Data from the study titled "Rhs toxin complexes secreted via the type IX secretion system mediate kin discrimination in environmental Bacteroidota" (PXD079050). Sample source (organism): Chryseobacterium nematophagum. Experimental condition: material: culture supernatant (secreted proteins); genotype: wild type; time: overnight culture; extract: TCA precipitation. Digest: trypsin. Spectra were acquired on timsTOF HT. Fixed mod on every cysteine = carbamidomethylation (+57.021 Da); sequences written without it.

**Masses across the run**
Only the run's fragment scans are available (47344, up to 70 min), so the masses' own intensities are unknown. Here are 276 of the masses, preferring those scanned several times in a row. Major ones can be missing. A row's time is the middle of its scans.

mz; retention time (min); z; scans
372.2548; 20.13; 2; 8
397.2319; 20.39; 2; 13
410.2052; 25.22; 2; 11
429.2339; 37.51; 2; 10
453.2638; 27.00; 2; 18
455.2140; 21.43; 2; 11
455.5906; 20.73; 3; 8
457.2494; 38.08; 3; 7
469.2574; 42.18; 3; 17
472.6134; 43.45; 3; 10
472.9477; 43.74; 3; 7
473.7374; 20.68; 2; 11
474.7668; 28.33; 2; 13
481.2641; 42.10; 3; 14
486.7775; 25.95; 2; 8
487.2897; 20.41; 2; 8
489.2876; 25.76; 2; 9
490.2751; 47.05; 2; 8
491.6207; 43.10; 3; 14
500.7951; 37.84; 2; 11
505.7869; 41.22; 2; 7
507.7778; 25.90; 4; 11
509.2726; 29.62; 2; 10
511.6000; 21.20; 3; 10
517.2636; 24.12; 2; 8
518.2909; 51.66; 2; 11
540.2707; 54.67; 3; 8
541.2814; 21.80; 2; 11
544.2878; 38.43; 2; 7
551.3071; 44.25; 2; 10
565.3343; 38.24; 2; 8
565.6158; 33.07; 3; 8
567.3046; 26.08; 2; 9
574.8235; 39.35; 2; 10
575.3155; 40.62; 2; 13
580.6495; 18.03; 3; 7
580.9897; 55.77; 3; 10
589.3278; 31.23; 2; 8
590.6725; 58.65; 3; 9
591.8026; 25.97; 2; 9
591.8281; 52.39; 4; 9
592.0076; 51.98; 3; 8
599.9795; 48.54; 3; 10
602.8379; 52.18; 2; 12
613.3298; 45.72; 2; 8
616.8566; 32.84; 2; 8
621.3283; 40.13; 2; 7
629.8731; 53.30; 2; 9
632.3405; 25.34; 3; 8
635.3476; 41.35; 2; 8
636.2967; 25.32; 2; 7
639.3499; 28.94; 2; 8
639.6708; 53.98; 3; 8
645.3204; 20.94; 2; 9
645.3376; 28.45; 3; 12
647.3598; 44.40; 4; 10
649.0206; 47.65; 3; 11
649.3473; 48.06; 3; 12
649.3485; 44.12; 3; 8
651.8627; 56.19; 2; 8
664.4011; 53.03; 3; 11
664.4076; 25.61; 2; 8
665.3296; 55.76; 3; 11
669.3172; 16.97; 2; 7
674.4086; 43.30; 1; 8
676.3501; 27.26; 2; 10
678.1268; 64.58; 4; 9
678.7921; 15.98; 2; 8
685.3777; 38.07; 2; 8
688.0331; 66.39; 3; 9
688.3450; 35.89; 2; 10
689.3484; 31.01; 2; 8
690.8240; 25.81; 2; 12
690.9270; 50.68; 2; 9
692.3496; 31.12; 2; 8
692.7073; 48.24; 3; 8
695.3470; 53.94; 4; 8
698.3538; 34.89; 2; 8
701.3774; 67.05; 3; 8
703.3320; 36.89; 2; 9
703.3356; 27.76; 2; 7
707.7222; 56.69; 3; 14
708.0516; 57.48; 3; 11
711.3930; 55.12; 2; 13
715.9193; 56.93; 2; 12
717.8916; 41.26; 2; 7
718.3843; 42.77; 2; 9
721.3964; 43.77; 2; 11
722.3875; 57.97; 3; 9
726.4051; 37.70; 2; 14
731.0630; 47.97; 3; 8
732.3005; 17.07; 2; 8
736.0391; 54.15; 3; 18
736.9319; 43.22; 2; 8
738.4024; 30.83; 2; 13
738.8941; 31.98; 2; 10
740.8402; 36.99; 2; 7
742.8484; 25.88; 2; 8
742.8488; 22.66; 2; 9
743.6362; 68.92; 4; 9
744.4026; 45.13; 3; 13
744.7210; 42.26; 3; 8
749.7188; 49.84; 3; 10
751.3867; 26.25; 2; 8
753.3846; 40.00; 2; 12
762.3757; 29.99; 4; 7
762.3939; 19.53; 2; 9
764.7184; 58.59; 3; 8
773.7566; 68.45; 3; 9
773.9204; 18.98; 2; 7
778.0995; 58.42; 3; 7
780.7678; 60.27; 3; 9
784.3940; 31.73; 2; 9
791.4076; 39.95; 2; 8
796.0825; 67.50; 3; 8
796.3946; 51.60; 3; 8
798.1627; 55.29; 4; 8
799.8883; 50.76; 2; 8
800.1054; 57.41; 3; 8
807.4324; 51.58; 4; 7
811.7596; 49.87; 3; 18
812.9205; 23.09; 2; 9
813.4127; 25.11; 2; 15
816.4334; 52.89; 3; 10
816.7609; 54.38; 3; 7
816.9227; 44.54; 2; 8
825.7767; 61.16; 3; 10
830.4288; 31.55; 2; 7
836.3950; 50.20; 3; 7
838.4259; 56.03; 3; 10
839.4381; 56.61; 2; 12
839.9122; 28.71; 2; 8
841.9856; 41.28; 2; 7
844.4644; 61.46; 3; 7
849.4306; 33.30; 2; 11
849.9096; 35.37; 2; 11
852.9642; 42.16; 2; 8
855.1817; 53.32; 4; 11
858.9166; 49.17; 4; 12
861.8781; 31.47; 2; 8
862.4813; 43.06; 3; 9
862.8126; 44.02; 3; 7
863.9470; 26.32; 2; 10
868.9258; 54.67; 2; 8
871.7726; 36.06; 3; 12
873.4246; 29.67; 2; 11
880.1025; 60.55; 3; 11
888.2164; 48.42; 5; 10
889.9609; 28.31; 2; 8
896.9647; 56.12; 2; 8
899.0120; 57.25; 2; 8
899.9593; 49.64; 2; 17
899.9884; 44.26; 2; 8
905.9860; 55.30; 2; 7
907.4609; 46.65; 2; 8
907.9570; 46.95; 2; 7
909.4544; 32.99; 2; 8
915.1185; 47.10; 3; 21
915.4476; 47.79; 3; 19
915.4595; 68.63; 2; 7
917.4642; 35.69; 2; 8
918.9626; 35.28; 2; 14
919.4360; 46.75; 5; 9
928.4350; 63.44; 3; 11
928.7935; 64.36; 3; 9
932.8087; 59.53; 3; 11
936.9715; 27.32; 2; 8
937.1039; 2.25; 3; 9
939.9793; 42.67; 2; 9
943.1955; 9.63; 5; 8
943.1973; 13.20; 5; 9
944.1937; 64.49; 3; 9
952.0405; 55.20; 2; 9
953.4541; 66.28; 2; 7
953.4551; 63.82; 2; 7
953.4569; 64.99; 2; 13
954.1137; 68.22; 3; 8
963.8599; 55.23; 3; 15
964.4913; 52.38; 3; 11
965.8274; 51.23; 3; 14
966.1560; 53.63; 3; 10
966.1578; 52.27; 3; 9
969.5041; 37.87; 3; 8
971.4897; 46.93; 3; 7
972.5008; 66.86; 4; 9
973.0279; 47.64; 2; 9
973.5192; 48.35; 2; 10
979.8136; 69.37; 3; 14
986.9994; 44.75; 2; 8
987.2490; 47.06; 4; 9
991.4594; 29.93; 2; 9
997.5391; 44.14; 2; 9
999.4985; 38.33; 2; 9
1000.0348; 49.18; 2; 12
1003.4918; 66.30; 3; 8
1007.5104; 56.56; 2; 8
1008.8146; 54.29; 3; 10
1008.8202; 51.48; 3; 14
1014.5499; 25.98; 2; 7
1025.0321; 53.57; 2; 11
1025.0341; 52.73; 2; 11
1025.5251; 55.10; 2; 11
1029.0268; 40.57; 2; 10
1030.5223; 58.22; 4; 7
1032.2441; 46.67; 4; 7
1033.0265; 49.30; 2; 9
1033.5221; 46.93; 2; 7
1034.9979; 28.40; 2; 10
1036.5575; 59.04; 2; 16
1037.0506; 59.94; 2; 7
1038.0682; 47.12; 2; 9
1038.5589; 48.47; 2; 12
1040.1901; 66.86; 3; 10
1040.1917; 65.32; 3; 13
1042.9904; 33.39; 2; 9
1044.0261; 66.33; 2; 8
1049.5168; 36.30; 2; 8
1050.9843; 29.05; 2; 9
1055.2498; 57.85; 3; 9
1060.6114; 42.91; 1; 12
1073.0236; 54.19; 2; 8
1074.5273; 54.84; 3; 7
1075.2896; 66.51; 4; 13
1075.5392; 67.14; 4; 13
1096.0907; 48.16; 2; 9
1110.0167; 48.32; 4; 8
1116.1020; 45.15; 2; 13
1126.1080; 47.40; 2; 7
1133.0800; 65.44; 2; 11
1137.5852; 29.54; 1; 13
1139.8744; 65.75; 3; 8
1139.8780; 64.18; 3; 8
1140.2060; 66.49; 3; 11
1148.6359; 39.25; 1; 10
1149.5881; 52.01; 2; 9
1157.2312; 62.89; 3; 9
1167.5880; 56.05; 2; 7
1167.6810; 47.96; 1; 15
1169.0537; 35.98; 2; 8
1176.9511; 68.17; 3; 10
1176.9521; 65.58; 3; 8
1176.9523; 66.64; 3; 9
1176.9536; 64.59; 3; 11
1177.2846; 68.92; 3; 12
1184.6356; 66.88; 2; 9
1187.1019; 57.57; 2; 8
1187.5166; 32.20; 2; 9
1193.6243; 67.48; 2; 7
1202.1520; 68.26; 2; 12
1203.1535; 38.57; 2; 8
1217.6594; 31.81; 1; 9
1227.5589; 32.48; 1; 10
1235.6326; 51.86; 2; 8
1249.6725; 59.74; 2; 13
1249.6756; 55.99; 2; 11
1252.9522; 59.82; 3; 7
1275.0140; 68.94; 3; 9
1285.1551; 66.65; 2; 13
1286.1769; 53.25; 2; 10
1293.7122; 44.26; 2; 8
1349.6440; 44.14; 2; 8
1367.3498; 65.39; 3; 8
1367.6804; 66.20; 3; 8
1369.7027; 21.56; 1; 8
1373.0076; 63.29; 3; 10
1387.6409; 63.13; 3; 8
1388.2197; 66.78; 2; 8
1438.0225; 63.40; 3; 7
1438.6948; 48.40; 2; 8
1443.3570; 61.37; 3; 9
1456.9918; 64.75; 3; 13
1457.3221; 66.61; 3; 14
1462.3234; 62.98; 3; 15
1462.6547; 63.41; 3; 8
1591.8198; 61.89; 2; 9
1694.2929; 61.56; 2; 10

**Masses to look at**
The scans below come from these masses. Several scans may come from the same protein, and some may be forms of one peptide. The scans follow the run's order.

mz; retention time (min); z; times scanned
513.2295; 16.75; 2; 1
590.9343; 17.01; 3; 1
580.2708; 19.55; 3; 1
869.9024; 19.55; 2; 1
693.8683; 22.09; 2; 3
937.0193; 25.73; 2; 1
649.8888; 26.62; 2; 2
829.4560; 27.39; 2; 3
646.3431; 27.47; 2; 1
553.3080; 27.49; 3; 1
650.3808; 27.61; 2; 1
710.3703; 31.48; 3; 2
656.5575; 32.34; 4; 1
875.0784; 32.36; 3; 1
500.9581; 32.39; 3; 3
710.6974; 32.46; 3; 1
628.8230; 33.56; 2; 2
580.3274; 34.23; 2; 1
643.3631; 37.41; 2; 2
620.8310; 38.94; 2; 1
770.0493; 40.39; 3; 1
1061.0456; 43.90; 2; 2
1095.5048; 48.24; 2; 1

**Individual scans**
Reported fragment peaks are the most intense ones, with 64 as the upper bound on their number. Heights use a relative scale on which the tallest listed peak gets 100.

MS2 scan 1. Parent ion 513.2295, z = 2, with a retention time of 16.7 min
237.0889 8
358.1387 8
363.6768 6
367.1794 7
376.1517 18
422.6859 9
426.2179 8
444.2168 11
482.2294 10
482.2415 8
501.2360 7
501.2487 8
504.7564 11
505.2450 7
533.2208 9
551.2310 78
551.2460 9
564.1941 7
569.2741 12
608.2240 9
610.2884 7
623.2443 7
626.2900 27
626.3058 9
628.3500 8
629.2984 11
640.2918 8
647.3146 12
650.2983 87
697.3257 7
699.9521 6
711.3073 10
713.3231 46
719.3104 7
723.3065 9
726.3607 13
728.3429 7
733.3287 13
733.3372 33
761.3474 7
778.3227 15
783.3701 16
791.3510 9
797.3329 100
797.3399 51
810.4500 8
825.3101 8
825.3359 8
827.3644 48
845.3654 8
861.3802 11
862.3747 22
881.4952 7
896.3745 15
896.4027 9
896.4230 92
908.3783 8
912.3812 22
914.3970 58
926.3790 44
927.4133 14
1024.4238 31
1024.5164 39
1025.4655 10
Assignment: VEM[+15.9949]VSDDSK
Assignment confidence: secure, 99%
Protein: Biotin carboxyl carrier protein of acetyl-CoA carboxylase (accB, A0A3M7L821)
Fragment assignments:
358.14 b3-H2O
376.15 b3
533.22 y5-H2O
551.23 y5
650.30 y6
733.34 y7-CH4SO
797.33 y7
862.37 y8-CH4SO
926.38 y8

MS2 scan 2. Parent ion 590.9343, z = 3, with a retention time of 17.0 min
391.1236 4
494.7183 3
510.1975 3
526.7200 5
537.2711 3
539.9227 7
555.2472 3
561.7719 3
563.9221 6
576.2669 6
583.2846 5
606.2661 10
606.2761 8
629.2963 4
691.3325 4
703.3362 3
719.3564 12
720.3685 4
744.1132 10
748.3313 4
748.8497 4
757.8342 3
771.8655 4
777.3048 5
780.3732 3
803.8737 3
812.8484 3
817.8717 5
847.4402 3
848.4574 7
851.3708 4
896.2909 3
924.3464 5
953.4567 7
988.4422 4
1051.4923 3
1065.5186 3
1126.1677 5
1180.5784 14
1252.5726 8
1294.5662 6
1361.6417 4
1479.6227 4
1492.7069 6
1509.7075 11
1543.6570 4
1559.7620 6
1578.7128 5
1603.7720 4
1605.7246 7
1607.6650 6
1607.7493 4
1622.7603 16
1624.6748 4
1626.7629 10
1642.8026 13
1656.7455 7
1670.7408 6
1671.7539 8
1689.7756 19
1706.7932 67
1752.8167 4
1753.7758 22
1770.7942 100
Assignment: M[+15.9949]NEKEEM[+15.9949]KLENSEK
Assignment confidence: secure, 99%
Protein: Phosphoribosylpyrophosphate synthetase (D1632_01565, A0A3M7LGH6)
Fragment assignments:
391.12 b3
526.72 b8++
606.28 y5
719.36 y6
748.33 b12++
777.30 b6
803.87 y13-NH3++
812.85 b13++
847.44 y7
924.35 b7
988.44 b8-CH4SO
1252.57 y10
1294.57 b10
1492.71 y12-NH3
1509.71 y12
1559.76 y13-CH4SO
1605.72 y13-H2O
1607.67 b13-NH3
1624.67 b13
1770.79 precursor

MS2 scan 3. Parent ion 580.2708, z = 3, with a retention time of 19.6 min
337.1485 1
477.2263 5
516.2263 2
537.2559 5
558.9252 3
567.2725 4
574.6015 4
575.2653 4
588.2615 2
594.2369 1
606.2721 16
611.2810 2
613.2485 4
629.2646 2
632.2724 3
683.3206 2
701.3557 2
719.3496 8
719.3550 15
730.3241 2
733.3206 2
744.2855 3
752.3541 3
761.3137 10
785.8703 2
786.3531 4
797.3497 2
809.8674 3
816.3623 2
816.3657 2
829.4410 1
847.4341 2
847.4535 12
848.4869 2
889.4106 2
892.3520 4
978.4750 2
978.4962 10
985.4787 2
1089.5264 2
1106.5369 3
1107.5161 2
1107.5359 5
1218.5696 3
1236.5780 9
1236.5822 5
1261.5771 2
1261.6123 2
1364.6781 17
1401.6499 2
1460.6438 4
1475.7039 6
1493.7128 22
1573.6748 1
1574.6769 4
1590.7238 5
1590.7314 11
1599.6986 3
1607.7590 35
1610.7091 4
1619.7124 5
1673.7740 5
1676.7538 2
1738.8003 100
Relative to scan 2, the neutral mass is about 31.99 Da lighter. Recurring here: that scan's y5, y6 and y7. Shifted by that mass: scan 2's b7 to 892.35.
Assignment: MNEKEEMKLENSEK
Assignment confidence: secure, 99%
Protein: Phosphoribosylpyrophosphate synthetase (D1632_01565, A0A3M7LGH6)
Fragment assignments:
477.23 y4
516.23 int(EKEE)
567.27 b9++
574.60 precursor-NH3+++
588.26 y5-H2O
606.27 y5
632.27 b5
701.36 y6-H2O
719.36 y6
733.32 a6
744.29 b6-NH3
761.31 b6
829.44 y7-H2O
847.45 y7
892.35 b7
978.50 y8
1089.53 y9-H2O
1107.54 y9
1218.57 y10-H2O
1236.58 y10
1364.68 y11
1475.70 y12-H2O
1493.71 y12
1574.68 b13-H2O
1590.73 y13-NH3
1607.76 y13
1738.80 precursor

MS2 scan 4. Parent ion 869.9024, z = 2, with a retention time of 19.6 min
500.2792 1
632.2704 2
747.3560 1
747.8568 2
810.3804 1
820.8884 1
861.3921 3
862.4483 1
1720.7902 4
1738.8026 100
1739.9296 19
Assignment: MNEKEEMKLENSEK
Assignment confidence: uncertain, 60%
Protein: Phosphoribosylpyrophosphate synthetase (D1632_01565, A0A3M7LGH6), if the peptide is right
Fragment assignments:
632.27 b5
747.36 y12++
747.86 y12++ M+1
861.39 precursor-NH3++
1738.80 precursor

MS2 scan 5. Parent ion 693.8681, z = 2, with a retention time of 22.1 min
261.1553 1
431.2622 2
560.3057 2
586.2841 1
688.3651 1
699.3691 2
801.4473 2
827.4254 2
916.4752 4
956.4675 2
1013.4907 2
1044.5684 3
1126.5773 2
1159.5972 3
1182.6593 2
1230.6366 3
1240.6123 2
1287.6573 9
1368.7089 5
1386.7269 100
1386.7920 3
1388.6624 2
Assignment: VGADKDLQEGINK
Assignment confidence: secure, 99%
Protein: Aconitate hydratase A (D1632_00970, A0A3M7LEP3)
Fragment assignments:
261.16 y2
431.26 y4
560.31 y5
586.28 b6
688.37 y6
699.37 b7
801.45 y7
827.43 b8
916.48 y8
956.47 b9
1013.49 b10
1044.57 y9
1126.58 b11
1159.60 y10
1230.64 y11
1240.61 b12
1287.66 y12
1386.73 precursor

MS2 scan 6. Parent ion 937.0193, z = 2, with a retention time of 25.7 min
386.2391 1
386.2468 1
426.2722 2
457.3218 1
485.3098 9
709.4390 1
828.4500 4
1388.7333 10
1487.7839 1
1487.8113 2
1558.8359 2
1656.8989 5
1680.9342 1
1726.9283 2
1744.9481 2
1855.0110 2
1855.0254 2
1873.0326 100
Assignment: SKVAVPSTAHADHLIQAK
Assignment confidence: probable, 90%
Protein: Aconitate hydratase A (D1632_00970, A0A3M7LEP3)
Fragment assignments:
386.24 b4
426.27 int(LIQA)
485.31 b5
709.44 y6
828.45 b16++
1388.73 y13
1558.84 y15
1726.93 b17
1873.03 precursor

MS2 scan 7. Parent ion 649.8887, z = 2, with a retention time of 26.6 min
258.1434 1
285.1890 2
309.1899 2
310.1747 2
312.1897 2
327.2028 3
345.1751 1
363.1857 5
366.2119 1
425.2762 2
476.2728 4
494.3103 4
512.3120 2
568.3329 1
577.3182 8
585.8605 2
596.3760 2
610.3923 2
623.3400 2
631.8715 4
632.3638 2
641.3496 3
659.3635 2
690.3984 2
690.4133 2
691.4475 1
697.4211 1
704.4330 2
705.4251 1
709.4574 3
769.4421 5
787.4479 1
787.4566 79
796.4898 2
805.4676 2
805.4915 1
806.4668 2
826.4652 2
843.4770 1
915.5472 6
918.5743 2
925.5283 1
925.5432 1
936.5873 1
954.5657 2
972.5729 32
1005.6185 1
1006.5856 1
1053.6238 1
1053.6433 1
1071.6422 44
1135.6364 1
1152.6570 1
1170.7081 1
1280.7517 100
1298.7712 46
Assignment: QVVGKPLTLSEK
Assignment confidence: secure, 99%
Protein: Aconitate hydratase A (D1632_00970, A0A3M7LEP3)
Fragment assignments:
258.14 y2-H2O
309.19 b3-H2O
310.17 b3-NH3
312.19 int(PLT)
327.20 b3
345.18 y3-H2O
363.19 y3
366.21 b4-H2O
425.28 int(PLTL)
476.27 y4
494.31 b5-H2O
512.31 b5
577.32 y5
585.86 y11++
641.35 int(PLTLSE)
690.40 y6
704.43 b7-H2O
705.43 b7-NH3
769.44 y7-H2O
787.46 y7
805.49 b8-H2O
806.47 b8-NH3
915.55 y8
918.57 b9-H2O
936.59 b9
954.57 y9-H2O
972.57 y9
1005.62 b10-H2O
1006.59 b10-NH3
1053.62 y10-H2O
1071.64 y10
1135.64 b11-NH3
1152.66 b11
1170.71 y11
1298.77 precursor

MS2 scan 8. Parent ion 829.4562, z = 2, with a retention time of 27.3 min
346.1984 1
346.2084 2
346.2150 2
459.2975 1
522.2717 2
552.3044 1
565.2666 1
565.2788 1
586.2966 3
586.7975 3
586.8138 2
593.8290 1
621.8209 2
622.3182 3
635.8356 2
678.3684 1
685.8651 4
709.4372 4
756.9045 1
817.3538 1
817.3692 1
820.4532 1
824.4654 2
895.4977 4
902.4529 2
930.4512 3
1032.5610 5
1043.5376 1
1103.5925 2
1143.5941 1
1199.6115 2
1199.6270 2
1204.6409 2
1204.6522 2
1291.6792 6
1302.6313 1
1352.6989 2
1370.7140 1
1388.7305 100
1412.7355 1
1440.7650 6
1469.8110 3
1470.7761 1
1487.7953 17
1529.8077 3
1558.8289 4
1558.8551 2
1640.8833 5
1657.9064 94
Relative to scan 6, the neutral mass is about 215.13 Da lighter. Recurring here: scan 6's y6, y13 and y15.
Assignment: VAVPSTAHADHLIQAK
Assignment confidence: secure, 99%
Protein: Aconitate hydratase A (D1632_00970, A0A3M7LEP3)
Fragment assignments:
346.21 y3
459.30 y4
552.30 y10++
593.83 y11-H2O++
685.87 y13-H2O++
709.44 y6
820.45 precursor-H2O++
824.47 y7
895.50 y8
1032.56 y9
1103.59 y10
1199.61 b12
1204.64 y11
1291.68 y12
1370.71 y13-H2O
1388.73 y13
1440.77 b14
1469.81 y14-H2O
1470.78 y14-NH3
1487.80 y14
1558.83 y15
1657.91 precursor

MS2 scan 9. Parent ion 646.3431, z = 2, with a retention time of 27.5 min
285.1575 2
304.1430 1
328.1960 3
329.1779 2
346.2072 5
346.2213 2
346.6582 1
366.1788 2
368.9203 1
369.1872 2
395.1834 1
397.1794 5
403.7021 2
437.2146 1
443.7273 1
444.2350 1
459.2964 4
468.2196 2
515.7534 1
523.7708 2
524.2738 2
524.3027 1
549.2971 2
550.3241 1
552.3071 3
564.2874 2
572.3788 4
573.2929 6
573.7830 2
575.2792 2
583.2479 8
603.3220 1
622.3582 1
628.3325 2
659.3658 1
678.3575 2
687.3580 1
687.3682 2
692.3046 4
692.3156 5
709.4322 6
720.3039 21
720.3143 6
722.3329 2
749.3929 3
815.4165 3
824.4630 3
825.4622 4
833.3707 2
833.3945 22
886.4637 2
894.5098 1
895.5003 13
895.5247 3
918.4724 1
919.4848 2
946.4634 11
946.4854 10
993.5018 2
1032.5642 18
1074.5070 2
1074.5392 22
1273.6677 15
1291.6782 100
Against scan 8, the neutral mass is about 366.23 Da lighter. Recurring here: that scan's y3, y4, y6, y7, y8, y9 and y10++. Moved by the same mass: scan 8's b12 to 833.39 (b8 here), b14 to 1074.54 (b10 here).
Assignment: STAHADHLIQAK
Assignment confidence: secure, 99%
Protein: Aconitate hydratase A (D1632_00970, A0A3M7LEP3)
Fragment assignments:
328.20 y3-H2O
329.18 y3-NH3
346.21 y3
366.18 int(DHL)
369.19 a4
397.18 b4
437.21 int(ADHL)
459.30 y4
468.22 b5
552.31 y10++
564.29 b11-H2O++
572.38 y5
573.29 b11++
583.25 b6
692.32 a7
709.43 y6
720.30 b7
824.46 y7
825.46 y7 M+1
833.39 b8
895.50 y8
946.46 b9
1032.56 y9
1074.54 b10
1291.68 precursor

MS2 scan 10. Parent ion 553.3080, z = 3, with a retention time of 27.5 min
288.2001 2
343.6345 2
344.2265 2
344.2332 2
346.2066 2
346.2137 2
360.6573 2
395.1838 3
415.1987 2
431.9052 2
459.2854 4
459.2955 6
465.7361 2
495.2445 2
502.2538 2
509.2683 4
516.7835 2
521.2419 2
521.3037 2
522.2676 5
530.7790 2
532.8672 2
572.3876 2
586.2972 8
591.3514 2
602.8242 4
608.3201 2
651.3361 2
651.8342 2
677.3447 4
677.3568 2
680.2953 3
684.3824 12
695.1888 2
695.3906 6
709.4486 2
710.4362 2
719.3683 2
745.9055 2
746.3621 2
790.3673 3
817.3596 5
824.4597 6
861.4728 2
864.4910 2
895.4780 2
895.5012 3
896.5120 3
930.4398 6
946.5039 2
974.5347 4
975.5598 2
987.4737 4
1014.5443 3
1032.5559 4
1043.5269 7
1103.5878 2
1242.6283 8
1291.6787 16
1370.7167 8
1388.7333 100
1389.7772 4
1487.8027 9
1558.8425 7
Same neutral mass as scan 8, in a different charge state and at about the same time. Recurring here: scan 8's y7, y8, y9, y10, y12, y13, y14 and y15.
Assignment: VAVPSTAHADHLIQAK
Assignment confidence: secure, 99%
Protein: Aconitate hydratase A (D1632_00970, A0A3M7LEP3)
Fragment assignments:
346.21 y3
459.30 y4
516.78 y9++
572.39 y5
602.82 y11++
709.45 y6
824.46 y7
895.50 y8
896.51 y8 M+1
1014.54 y9-H2O
1032.56 y9
1103.59 y10
1291.68 y12
1370.72 y13-H2O
1388.73 y13
1487.80 y14
1558.84 y15

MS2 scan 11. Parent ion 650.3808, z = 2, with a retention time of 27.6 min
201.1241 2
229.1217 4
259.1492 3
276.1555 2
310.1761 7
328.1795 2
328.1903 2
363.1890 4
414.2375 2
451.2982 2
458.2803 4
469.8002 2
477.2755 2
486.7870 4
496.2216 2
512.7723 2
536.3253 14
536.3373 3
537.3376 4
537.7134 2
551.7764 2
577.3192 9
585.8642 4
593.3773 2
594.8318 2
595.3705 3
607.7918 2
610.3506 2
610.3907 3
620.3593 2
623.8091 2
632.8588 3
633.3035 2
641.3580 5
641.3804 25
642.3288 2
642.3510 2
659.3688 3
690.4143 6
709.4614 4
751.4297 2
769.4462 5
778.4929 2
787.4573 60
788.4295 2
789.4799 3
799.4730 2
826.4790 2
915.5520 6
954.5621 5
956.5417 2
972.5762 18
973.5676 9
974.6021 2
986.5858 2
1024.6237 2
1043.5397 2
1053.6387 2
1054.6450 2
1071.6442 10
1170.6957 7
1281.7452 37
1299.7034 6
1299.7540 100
Compared with scan 7, the neutral mass is about 0.98 Da heavier. The peaks in common include scan 7's y5, y6, y7, y8, y9, y10, y11 and y11++. Moved by the same mass: scan 7's b3 to 328.19.
Assignment: Q[+0.9840]VVGKPLTLSEK
Assignment confidence: secure, 99%
Protein: Aconitate hydratase A (D1632_00970, A0A3M7LEP3)
Fragment assignments:
201.12 a2
229.12 b2
276.16 y2
310.18 b3-H2O
328.19 b3
363.19 y3
458.28 y8++
486.79 y9++
536.33 y10++
577.32 y5
585.86 y11++
610.35 b6
641.38 precursor-H2O++
690.41 y6
769.45 y7-H2O
787.46 y7
915.55 y8
954.56 y9-H2O
972.58 y9
1024.62 b10
1053.64 y10-H2O
1054.65 y10-H2O M+1
1071.64 y10
1170.70 y11
1299.75 precursor

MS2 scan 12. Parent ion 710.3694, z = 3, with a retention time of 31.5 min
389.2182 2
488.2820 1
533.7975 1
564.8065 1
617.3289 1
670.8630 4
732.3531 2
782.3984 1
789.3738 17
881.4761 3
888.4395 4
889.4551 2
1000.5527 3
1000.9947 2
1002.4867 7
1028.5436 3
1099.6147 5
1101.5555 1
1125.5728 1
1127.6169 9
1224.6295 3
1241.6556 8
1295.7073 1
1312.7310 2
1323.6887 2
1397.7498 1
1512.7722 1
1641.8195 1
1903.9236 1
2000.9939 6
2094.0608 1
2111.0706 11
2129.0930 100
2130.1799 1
Assignment: KPSPDKEVFVNVGDEVANGK
Assignment confidence: secure, 99%
Protein: Biotin carboxyl carrier protein of acetyl-CoA carboxylase (accB, A0A3M7L821)
Fragment assignments:
389.22 y4
488.28 y5
617.33 y6
670.86 b12++
732.35 y7
782.40 b7
789.37 y8
881.48 b8
888.44 y9
1000.55 a9
1000.99 y19++
1002.49 y10
1028.54 b9
1099.61 a10
1101.56 y11
1127.62 b10
1224.63 b11-NH3
1241.66 b11
1323.69 b12-NH3
1397.75 b13
1512.77 b14
1641.82 b15
1903.92 y18
2000.99 y19
2129.09 precursor

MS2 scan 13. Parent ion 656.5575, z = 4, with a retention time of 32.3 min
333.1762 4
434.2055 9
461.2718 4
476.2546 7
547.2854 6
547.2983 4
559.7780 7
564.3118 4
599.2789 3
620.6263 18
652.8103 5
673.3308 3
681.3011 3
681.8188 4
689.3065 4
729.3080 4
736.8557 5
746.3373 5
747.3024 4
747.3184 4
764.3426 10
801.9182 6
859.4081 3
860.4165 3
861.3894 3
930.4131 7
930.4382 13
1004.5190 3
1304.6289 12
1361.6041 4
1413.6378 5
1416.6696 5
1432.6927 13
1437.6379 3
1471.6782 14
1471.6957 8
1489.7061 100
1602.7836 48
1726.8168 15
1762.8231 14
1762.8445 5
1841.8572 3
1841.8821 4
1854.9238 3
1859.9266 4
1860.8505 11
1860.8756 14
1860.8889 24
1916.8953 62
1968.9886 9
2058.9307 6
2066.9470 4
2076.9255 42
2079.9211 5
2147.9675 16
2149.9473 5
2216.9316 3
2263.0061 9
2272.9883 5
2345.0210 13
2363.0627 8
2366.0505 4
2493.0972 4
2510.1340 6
Assignment: IFTNACGPCIGQWDREGAEKGEK
Assignment confidence: secure, 99%
Protein: Aconitate hydratase A (D1632_00970, A0A3M7LEP3)
Fragment assignments:
333.18 y3
434.21 int(FTNA)
461.27 y4
476.25 b4
547.29 b5
559.78 y10++
620.63 y16+++
652.81 y11++
689.31 b6-H2O
736.86 y13-NH3++
746.34 b7-H2O
747.32 b7-NH3
764.34 b7
861.39 b8
930.44 y16++
1304.63 y11
1432.69 y12
1471.70 y13-H2O
1489.71 y13
1602.78 y14
1762.82 y15
1841.86 y16-H2O
1916.90 y17
2058.93 y18-H2O
2076.93 y18
2147.97 y19
2272.99 b20-H2O
2345.02 y21-H2O
2363.06 y21
2493.10 y22-NH3
2510.13 y22

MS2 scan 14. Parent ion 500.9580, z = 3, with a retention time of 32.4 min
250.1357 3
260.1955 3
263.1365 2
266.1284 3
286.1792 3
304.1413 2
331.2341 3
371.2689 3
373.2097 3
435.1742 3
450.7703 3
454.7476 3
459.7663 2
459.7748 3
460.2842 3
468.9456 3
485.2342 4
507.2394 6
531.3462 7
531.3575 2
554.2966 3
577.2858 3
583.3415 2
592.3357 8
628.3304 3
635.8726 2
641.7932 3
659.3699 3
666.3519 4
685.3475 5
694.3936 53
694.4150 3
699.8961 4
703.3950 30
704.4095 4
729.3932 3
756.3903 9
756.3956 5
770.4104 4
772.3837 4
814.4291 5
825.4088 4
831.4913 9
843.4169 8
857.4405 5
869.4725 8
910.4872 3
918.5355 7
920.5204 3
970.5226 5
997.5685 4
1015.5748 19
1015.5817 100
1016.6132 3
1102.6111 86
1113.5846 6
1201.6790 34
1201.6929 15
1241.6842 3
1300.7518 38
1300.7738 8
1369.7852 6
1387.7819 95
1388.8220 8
Assignment: ISVVSPSKGDLSALK
Assignment confidence: secure, 99%
Protein: Uncharacterized protein (D1632_04670, A0A3M7LD73)
Fragment assignments:
260.20 y2
331.23 y3
373.21 int(SVVS)
459.77 y9++
485.23 int(PSKGD)
531.35 y5
583.34 b6
592.34 y12-H2O++
694.39 y14++
703.40 y7
831.49 y8
918.54 y9
970.52 b10
997.57 y10-H2O
1015.57 y10
1102.61 y11
1201.68 y12
1241.68 b13
1300.75 y13
1369.79 y14-H2O
1387.78 y14

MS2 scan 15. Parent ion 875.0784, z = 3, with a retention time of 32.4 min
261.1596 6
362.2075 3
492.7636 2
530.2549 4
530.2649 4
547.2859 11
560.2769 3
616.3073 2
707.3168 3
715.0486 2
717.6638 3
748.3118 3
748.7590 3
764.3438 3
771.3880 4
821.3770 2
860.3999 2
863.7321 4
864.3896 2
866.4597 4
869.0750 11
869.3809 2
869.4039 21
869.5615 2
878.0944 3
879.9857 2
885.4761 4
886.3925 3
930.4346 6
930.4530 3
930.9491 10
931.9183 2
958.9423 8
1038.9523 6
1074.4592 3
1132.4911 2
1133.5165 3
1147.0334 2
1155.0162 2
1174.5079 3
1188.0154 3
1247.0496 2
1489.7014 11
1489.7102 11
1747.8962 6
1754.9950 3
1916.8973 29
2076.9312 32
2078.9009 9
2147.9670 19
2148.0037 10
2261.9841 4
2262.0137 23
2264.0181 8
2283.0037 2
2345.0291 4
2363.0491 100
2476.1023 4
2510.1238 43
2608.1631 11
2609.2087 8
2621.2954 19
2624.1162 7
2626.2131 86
The same neutral mass as scan 13, in a different charge state and at about the same time. Recurring here: scan 13's b7, y13, y16++, y17, y18, y19, y21 and y22.
Assignment: IFTNACGPCIGQWDREGAEKGEK
Assignment confidence: probable, 90%
Protein: Aconitate hydratase A (D1632_00970, A0A3M7LEP3)
Fragment assignments:
261.16 b2
362.21 b3
530.26 b5-NH3
547.29 b5
707.32 b6
764.34 b7
869.08 precursor-H2O+++
869.40 precursor-NH3+++
930.43 y16++
958.94 y17++
1038.95 y18++
1174.51 b21++
1247.05 y22-NH3++
1489.70 y13
1916.90 y17
2076.93 y18
2147.97 y19
2262.01 y20
2345.03 y21-H2O
2363.05 y21
2510.12 y22

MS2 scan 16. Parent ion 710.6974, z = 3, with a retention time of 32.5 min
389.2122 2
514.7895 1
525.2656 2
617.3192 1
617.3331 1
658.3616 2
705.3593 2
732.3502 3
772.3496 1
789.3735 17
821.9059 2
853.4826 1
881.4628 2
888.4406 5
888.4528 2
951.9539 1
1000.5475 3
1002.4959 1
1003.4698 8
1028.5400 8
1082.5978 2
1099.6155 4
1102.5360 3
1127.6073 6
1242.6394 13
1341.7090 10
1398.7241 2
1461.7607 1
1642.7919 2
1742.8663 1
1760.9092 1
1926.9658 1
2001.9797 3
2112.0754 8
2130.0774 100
Relative to scan 12, the neutral mass is about 0.98 Da heavier. Recurring here: scan 12's b8, b9, b10, y4, y6, y7, y8 and y9. Moved by the same mass: scan 12's b11 to 1242.64, b13 to 1398.72, b15 to 1642.79, y10 to 1003.47, y11 to 1102.54.
Assignment: KPSPDKEVFVN[+0.9840]VGDEVANGK
Assignment confidence: secure, 99%
Protein: Biotin carboxyl carrier protein of acetyl-CoA carboxylase (accB, A0A3M7L821)
Fragment assignments:
389.21 y4
525.27 b5
617.32 y6
732.35 y7
772.35 y8-NH3
789.37 y8
821.91 b15++
853.48 a8
881.46 b8
888.44 y9
1000.55 a9
1003.47 y10
1028.54 b9
1099.62 a10
1102.54 y11
1127.61 b10
1242.64 b11
1341.71 b12
1398.72 b13
1642.79 b15
2001.98 y19
2130.08 precursor

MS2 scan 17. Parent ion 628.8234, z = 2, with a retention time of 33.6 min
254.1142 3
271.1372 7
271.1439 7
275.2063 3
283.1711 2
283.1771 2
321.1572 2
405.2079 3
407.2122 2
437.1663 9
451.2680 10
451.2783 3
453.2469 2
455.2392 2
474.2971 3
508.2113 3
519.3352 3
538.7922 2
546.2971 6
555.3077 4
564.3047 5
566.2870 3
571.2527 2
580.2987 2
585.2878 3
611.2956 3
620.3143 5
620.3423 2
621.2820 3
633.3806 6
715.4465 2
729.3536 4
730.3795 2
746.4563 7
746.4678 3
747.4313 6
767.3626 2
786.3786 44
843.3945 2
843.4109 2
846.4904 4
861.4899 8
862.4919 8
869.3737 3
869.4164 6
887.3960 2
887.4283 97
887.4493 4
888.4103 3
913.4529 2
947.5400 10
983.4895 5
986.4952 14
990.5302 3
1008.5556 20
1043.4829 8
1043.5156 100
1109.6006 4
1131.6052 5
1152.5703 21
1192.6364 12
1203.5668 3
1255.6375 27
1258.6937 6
Assignment: M[+15.9949]TFDINMIKK
Assignment confidence: probable, 90%
Protein: Aconitate hydratase A (D1632_00970, A0A3M7LEP3)
Fragment assignments:
275.21 y2
519.34 y4
546.30 y9-H2O++
555.31 y9++
620.31 precursor-NH3++
633.38 y5
746.46 y6
861.49 y7
862.49 y7 M+1
990.53 y8-H2O
1008.56 y8
1109.60 y9

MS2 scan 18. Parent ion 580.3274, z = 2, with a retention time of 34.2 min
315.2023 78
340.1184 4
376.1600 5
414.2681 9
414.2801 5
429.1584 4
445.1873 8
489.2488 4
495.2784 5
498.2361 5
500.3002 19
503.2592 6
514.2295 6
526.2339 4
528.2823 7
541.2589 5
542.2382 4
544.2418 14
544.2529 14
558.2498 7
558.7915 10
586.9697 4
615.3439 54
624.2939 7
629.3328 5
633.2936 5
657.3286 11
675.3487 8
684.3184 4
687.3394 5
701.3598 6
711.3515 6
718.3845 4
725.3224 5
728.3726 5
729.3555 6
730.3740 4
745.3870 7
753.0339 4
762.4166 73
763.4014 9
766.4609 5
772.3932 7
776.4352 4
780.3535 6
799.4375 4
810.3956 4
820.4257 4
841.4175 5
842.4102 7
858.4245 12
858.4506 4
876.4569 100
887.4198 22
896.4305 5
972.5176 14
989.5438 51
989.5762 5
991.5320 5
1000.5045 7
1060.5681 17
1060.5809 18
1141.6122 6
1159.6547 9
Assignment: VALNFNSVPAK
Assignment confidence: secure, 99%
Protein: Uncharacterized protein (D1632_04670, A0A3M7LD73)
Fragment assignments:
315.20 y3
376.16 int(NFN)
414.27 y4
489.25 int(LNFN)
495.28 y9++
528.28 b5-NH3
615.34 y6
728.37 b7-H2O
729.36 b7-NH3
745.39 y7-NH3
762.42 y7
858.45 y8-H2O
876.46 y8
972.52 y9-NH3
989.54 y9
1060.58 y10
1159.65 precursor

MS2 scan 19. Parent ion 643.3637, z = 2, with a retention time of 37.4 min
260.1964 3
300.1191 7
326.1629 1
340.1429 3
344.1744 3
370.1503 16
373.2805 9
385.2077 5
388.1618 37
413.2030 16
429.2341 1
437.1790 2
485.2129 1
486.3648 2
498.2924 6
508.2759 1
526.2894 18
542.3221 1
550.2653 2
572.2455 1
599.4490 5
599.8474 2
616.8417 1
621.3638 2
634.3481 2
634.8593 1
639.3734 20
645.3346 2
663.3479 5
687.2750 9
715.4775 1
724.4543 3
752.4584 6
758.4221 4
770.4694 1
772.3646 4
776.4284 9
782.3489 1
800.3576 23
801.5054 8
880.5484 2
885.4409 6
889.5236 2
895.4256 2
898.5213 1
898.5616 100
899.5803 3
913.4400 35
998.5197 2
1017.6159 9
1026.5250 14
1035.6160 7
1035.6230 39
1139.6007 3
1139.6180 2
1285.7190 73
Assignment: SYHPSDLIILK
Assignment confidence: secure, 99%
Protein: Phosphoribosylpyrophosphate synthetase (D1632_01565, A0A3M7LGH6)
Fragment assignments:
260.20 y2
300.12 int(PSD)
370.15 b3-H2O
373.28 y3
388.16 b3
413.20 int(PSDL)
429.23 int(SDLI)
437.18 int(HPSD)
485.21 b4
486.36 y4
526.29 int(PSDLI)
572.25 b5
599.45 y5
599.85 y10++
639.37 int(PSDLII)
687.28 b6
772.36 a7
782.35 b7-H2O
800.36 b7
801.51 y7
880.55 y8-H2O
885.44 a8
895.43 b8-H2O
898.56 y8
913.44 b8
1017.62 y9-H2O
1026.53 b9
1035.62 y9
1139.62 b10
1285.72 precursor

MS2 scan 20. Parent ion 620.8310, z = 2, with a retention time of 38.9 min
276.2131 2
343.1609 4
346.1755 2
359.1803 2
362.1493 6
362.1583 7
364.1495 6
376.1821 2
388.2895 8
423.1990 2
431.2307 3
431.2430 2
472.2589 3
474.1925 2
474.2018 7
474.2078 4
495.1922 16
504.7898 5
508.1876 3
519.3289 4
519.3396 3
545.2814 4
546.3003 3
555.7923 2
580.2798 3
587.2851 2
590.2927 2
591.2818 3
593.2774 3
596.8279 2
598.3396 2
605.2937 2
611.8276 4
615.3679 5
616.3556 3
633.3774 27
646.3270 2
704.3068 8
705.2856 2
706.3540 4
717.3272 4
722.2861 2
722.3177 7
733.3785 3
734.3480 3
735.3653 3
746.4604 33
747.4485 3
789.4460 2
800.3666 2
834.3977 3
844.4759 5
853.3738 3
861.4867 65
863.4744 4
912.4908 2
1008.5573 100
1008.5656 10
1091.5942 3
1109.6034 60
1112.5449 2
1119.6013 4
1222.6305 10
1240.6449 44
Against scan 17, this peptide measures about 15.98 Da lighter. The peaks in common include scan 17's y4, y5, y6, y7, y8 and y9.
Assignment: MTFDINMIKK
Assignment confidence: secure, 99%
Protein: Aconitate hydratase A (D1632_00970, A0A3M7LEP3)
Fragment assignments:
343.16 int(DIN)
362.15 b3-H2O
364.15 int(TFD)
388.29 y3
431.24 y7++
472.26 int(INMI)
474.20 int(DINM)
495.19 b4
519.33 y4
546.30 y9-H2O++
611.83 precursor-H2O++
616.36 y5-NH3
633.38 y5
704.31 b6-H2O
705.29 b6-NH3
722.32 b6
746.46 y6
861.49 y7
1008.56 y8
1091.59 y9-H2O
1109.60 y9
1240.64 precursor

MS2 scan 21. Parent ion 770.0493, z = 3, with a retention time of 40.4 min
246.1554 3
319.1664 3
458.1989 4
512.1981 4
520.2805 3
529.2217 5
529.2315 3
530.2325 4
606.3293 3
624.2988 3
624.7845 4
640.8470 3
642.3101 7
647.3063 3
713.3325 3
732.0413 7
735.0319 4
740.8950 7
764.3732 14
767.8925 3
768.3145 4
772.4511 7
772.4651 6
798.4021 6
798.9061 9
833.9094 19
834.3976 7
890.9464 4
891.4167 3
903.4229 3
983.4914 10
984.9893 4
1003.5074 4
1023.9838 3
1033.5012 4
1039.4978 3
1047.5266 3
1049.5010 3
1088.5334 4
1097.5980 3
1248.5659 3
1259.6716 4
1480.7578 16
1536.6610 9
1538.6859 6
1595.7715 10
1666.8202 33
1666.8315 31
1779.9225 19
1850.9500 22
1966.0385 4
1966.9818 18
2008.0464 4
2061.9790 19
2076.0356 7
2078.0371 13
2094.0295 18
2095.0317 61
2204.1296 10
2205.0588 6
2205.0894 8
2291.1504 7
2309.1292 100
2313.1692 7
Assignment: N[+0.9840]VQDAIADAEQRGEHALKDAR
Assignment confidence: uncertain, 45%
Also possible: NVQ[+0.9840]DAIADAEQRGEHALKDAR, uncertain, 40%
These differ only in where the modification sits.
Protein: Keratin, type II cytoskeletal 2 epidermal (KRT2, P35908, Homo sapiens) (or a close relative), a common contaminant
Fragment assignments under the best match:
246.16 y2
512.20 b5-NH3
529.22 b5
624.30 b6-H2O
640.85 y11++
642.31 b6
713.33 b7
740.90 y13++
764.37 precursor-NH3+++
798.40 y14++
798.91 y14++ M+1
833.91 y15++
983.49 y18++
1047.53 y19++
1088.53 y20-NH3++
1480.76 y13
1595.77 y14
1666.82 y15
1779.92 y16
1850.95 y17
2076.04 y19-H2O
2094.03 y19

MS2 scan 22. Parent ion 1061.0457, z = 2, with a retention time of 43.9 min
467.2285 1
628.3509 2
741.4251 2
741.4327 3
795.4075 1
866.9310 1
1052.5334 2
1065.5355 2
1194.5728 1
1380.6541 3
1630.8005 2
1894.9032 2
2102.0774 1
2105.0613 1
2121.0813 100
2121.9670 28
Assignment: ILYTHLWEGNVTQVYER
Assignment confidence: probable, 90%
Protein: Aconitate hydratase A (D1632_00970, A0A3M7LEP3)
Fragment assignments:
467.23 y3
628.35 b5
741.43 b6
795.41 y6
1052.53 precursor-NH3++
1065.54 y9
1194.57 y10
1380.65 y11
1630.80 y13
1894.90 y15
2121.08 precursor

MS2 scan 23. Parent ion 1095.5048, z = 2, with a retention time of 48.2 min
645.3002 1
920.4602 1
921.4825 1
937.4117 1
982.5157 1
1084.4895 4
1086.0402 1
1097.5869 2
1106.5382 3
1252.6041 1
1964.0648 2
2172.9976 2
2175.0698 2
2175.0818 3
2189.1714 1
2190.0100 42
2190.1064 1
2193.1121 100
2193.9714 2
Assignment: GGTGCIVEYFGEGAESLSATGK
Assignment confidence: uncertain, 60%
Protein: Aconitate hydratase A (D1632_00970, A0A3M7LEP3), if the peptide is right
Fragment assignments:
645.30 b7
920.46 y10
937.41 b9
1084.49 b10
1106.54 y12
2190.01 precursor

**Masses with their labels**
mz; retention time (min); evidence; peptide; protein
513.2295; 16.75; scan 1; VEM[+15.9949]VSDDSK; accB
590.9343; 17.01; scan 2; M[+15.9949]NEKEEM[+15.9949]KLENSEK; Phosphoribosylpyrophosphate synthetase (A0A3M7LGH6)
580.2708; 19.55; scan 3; MNEKEEMKLENSEK; Phosphoribosylpyrophosphate synthetase (A0A3M7LGH6)
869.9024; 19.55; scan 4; MNEKEEMKLENSEK (uncertain); Phosphoribosylpyrophosphate synthetase (A0A3M7LGH6), if the peptide is right
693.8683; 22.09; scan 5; VGADKDLQEGINK; Aconitate hydratase A (A0A3M7LEP3)
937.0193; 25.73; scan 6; SKVAVPSTAHADHLIQAK; Aconitate hydratase A (A0A3M7LEP3)
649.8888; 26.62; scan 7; QVVGKPLTLSEK; Aconitate hydratase A (A0A3M7LEP3)
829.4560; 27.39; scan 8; VAVPSTAHADHLIQAK; Aconitate hydratase A (A0A3M7LEP3)
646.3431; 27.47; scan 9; STAHADHLIQAK; Aconitate hydratase A (A0A3M7LEP3)
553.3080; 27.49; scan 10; VAVPSTAHADHLIQAK; Aconitate hydratase A (A0A3M7LEP3)
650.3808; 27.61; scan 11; Q[+0.9840]VVGKPLTLSEK; Aconitate hydratase A (A0A3M7LEP3)
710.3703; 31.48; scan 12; KPSPDKEVFVNVGDEVANGK; accB
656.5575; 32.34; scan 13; IFTNACGPCIGQWDREGAEKGEK; Aconitate hydratase A (A0A3M7LEP3)
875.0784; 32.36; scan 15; IFTNACGPCIGQWDREGAEKGEK; Aconitate hydratase A (A0A3M7LEP3)
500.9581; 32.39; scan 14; ISVVSPSKGDLSALK; Uncharacterized protein (A0A3M7LD73)
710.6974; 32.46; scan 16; KPSPDKEVFVN[+0.9840]VGDEVANGK; accB
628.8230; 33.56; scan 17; M[+15.9949]TFDINMIKK; Aconitate hydratase A (A0A3M7LEP3)
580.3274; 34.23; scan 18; VALNFNSVPAK; Uncharacterized protein (A0A3M7LD73)
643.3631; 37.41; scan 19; SYHPSDLIILK; Phosphoribosylpyrophosphate synthetase (A0A3M7LGH6)
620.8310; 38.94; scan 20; MTFDINMIKK; Aconitate hydratase A (A0A3M7LEP3)
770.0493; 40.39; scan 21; N[+0.9840]VQDAIADAEQRGEHALKDAR (site uncertain); KRT2 of Homo sapiens (or a close relative), a contaminant
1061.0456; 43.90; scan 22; ILYTHLWEGNVTQVYER; Aconitate hydratase A (A0A3M7LEP3)
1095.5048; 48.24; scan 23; GGTGCIVEYFGEGAESLSATGK (uncertain); Aconitate hydratase A (A0A3M7LEP3), if the peptide is right

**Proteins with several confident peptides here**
- Scans 1, 12 and 16: 2 peptides of Biotin carboxyl carrier protein of acetyl-CoA carboxylase (accB, A0A3M7L821). These scans cover residues 74-82 and 97-116 of its 161 residues.
- Scans 2, 3 and 19: 2 peptides of Phosphoribosylpyrophosphate synthetase (D1632_01565, A0A3M7LGH6). These scans cover residues 31-55 of its 116 residues. Scan 4 may belong here too.
- Scans 5, 6, 7, 8, 9, 10, 11, 13, 15, 17, 20 and 22: 8 peptides of Aconitate hydratase A (D1632_00970, A0A3M7LEP3). These scans cover residues 1-10, 24-52, 84-114 and 418-440 of its 756 residues. Scan 23 may belong here too.
- Scans 14 and 18: 2 peptides of Uncharacterized protein (D1632_04670, A0A3M7LD73). These scans cover residues 78-92 and 160-170 of its 170 residues.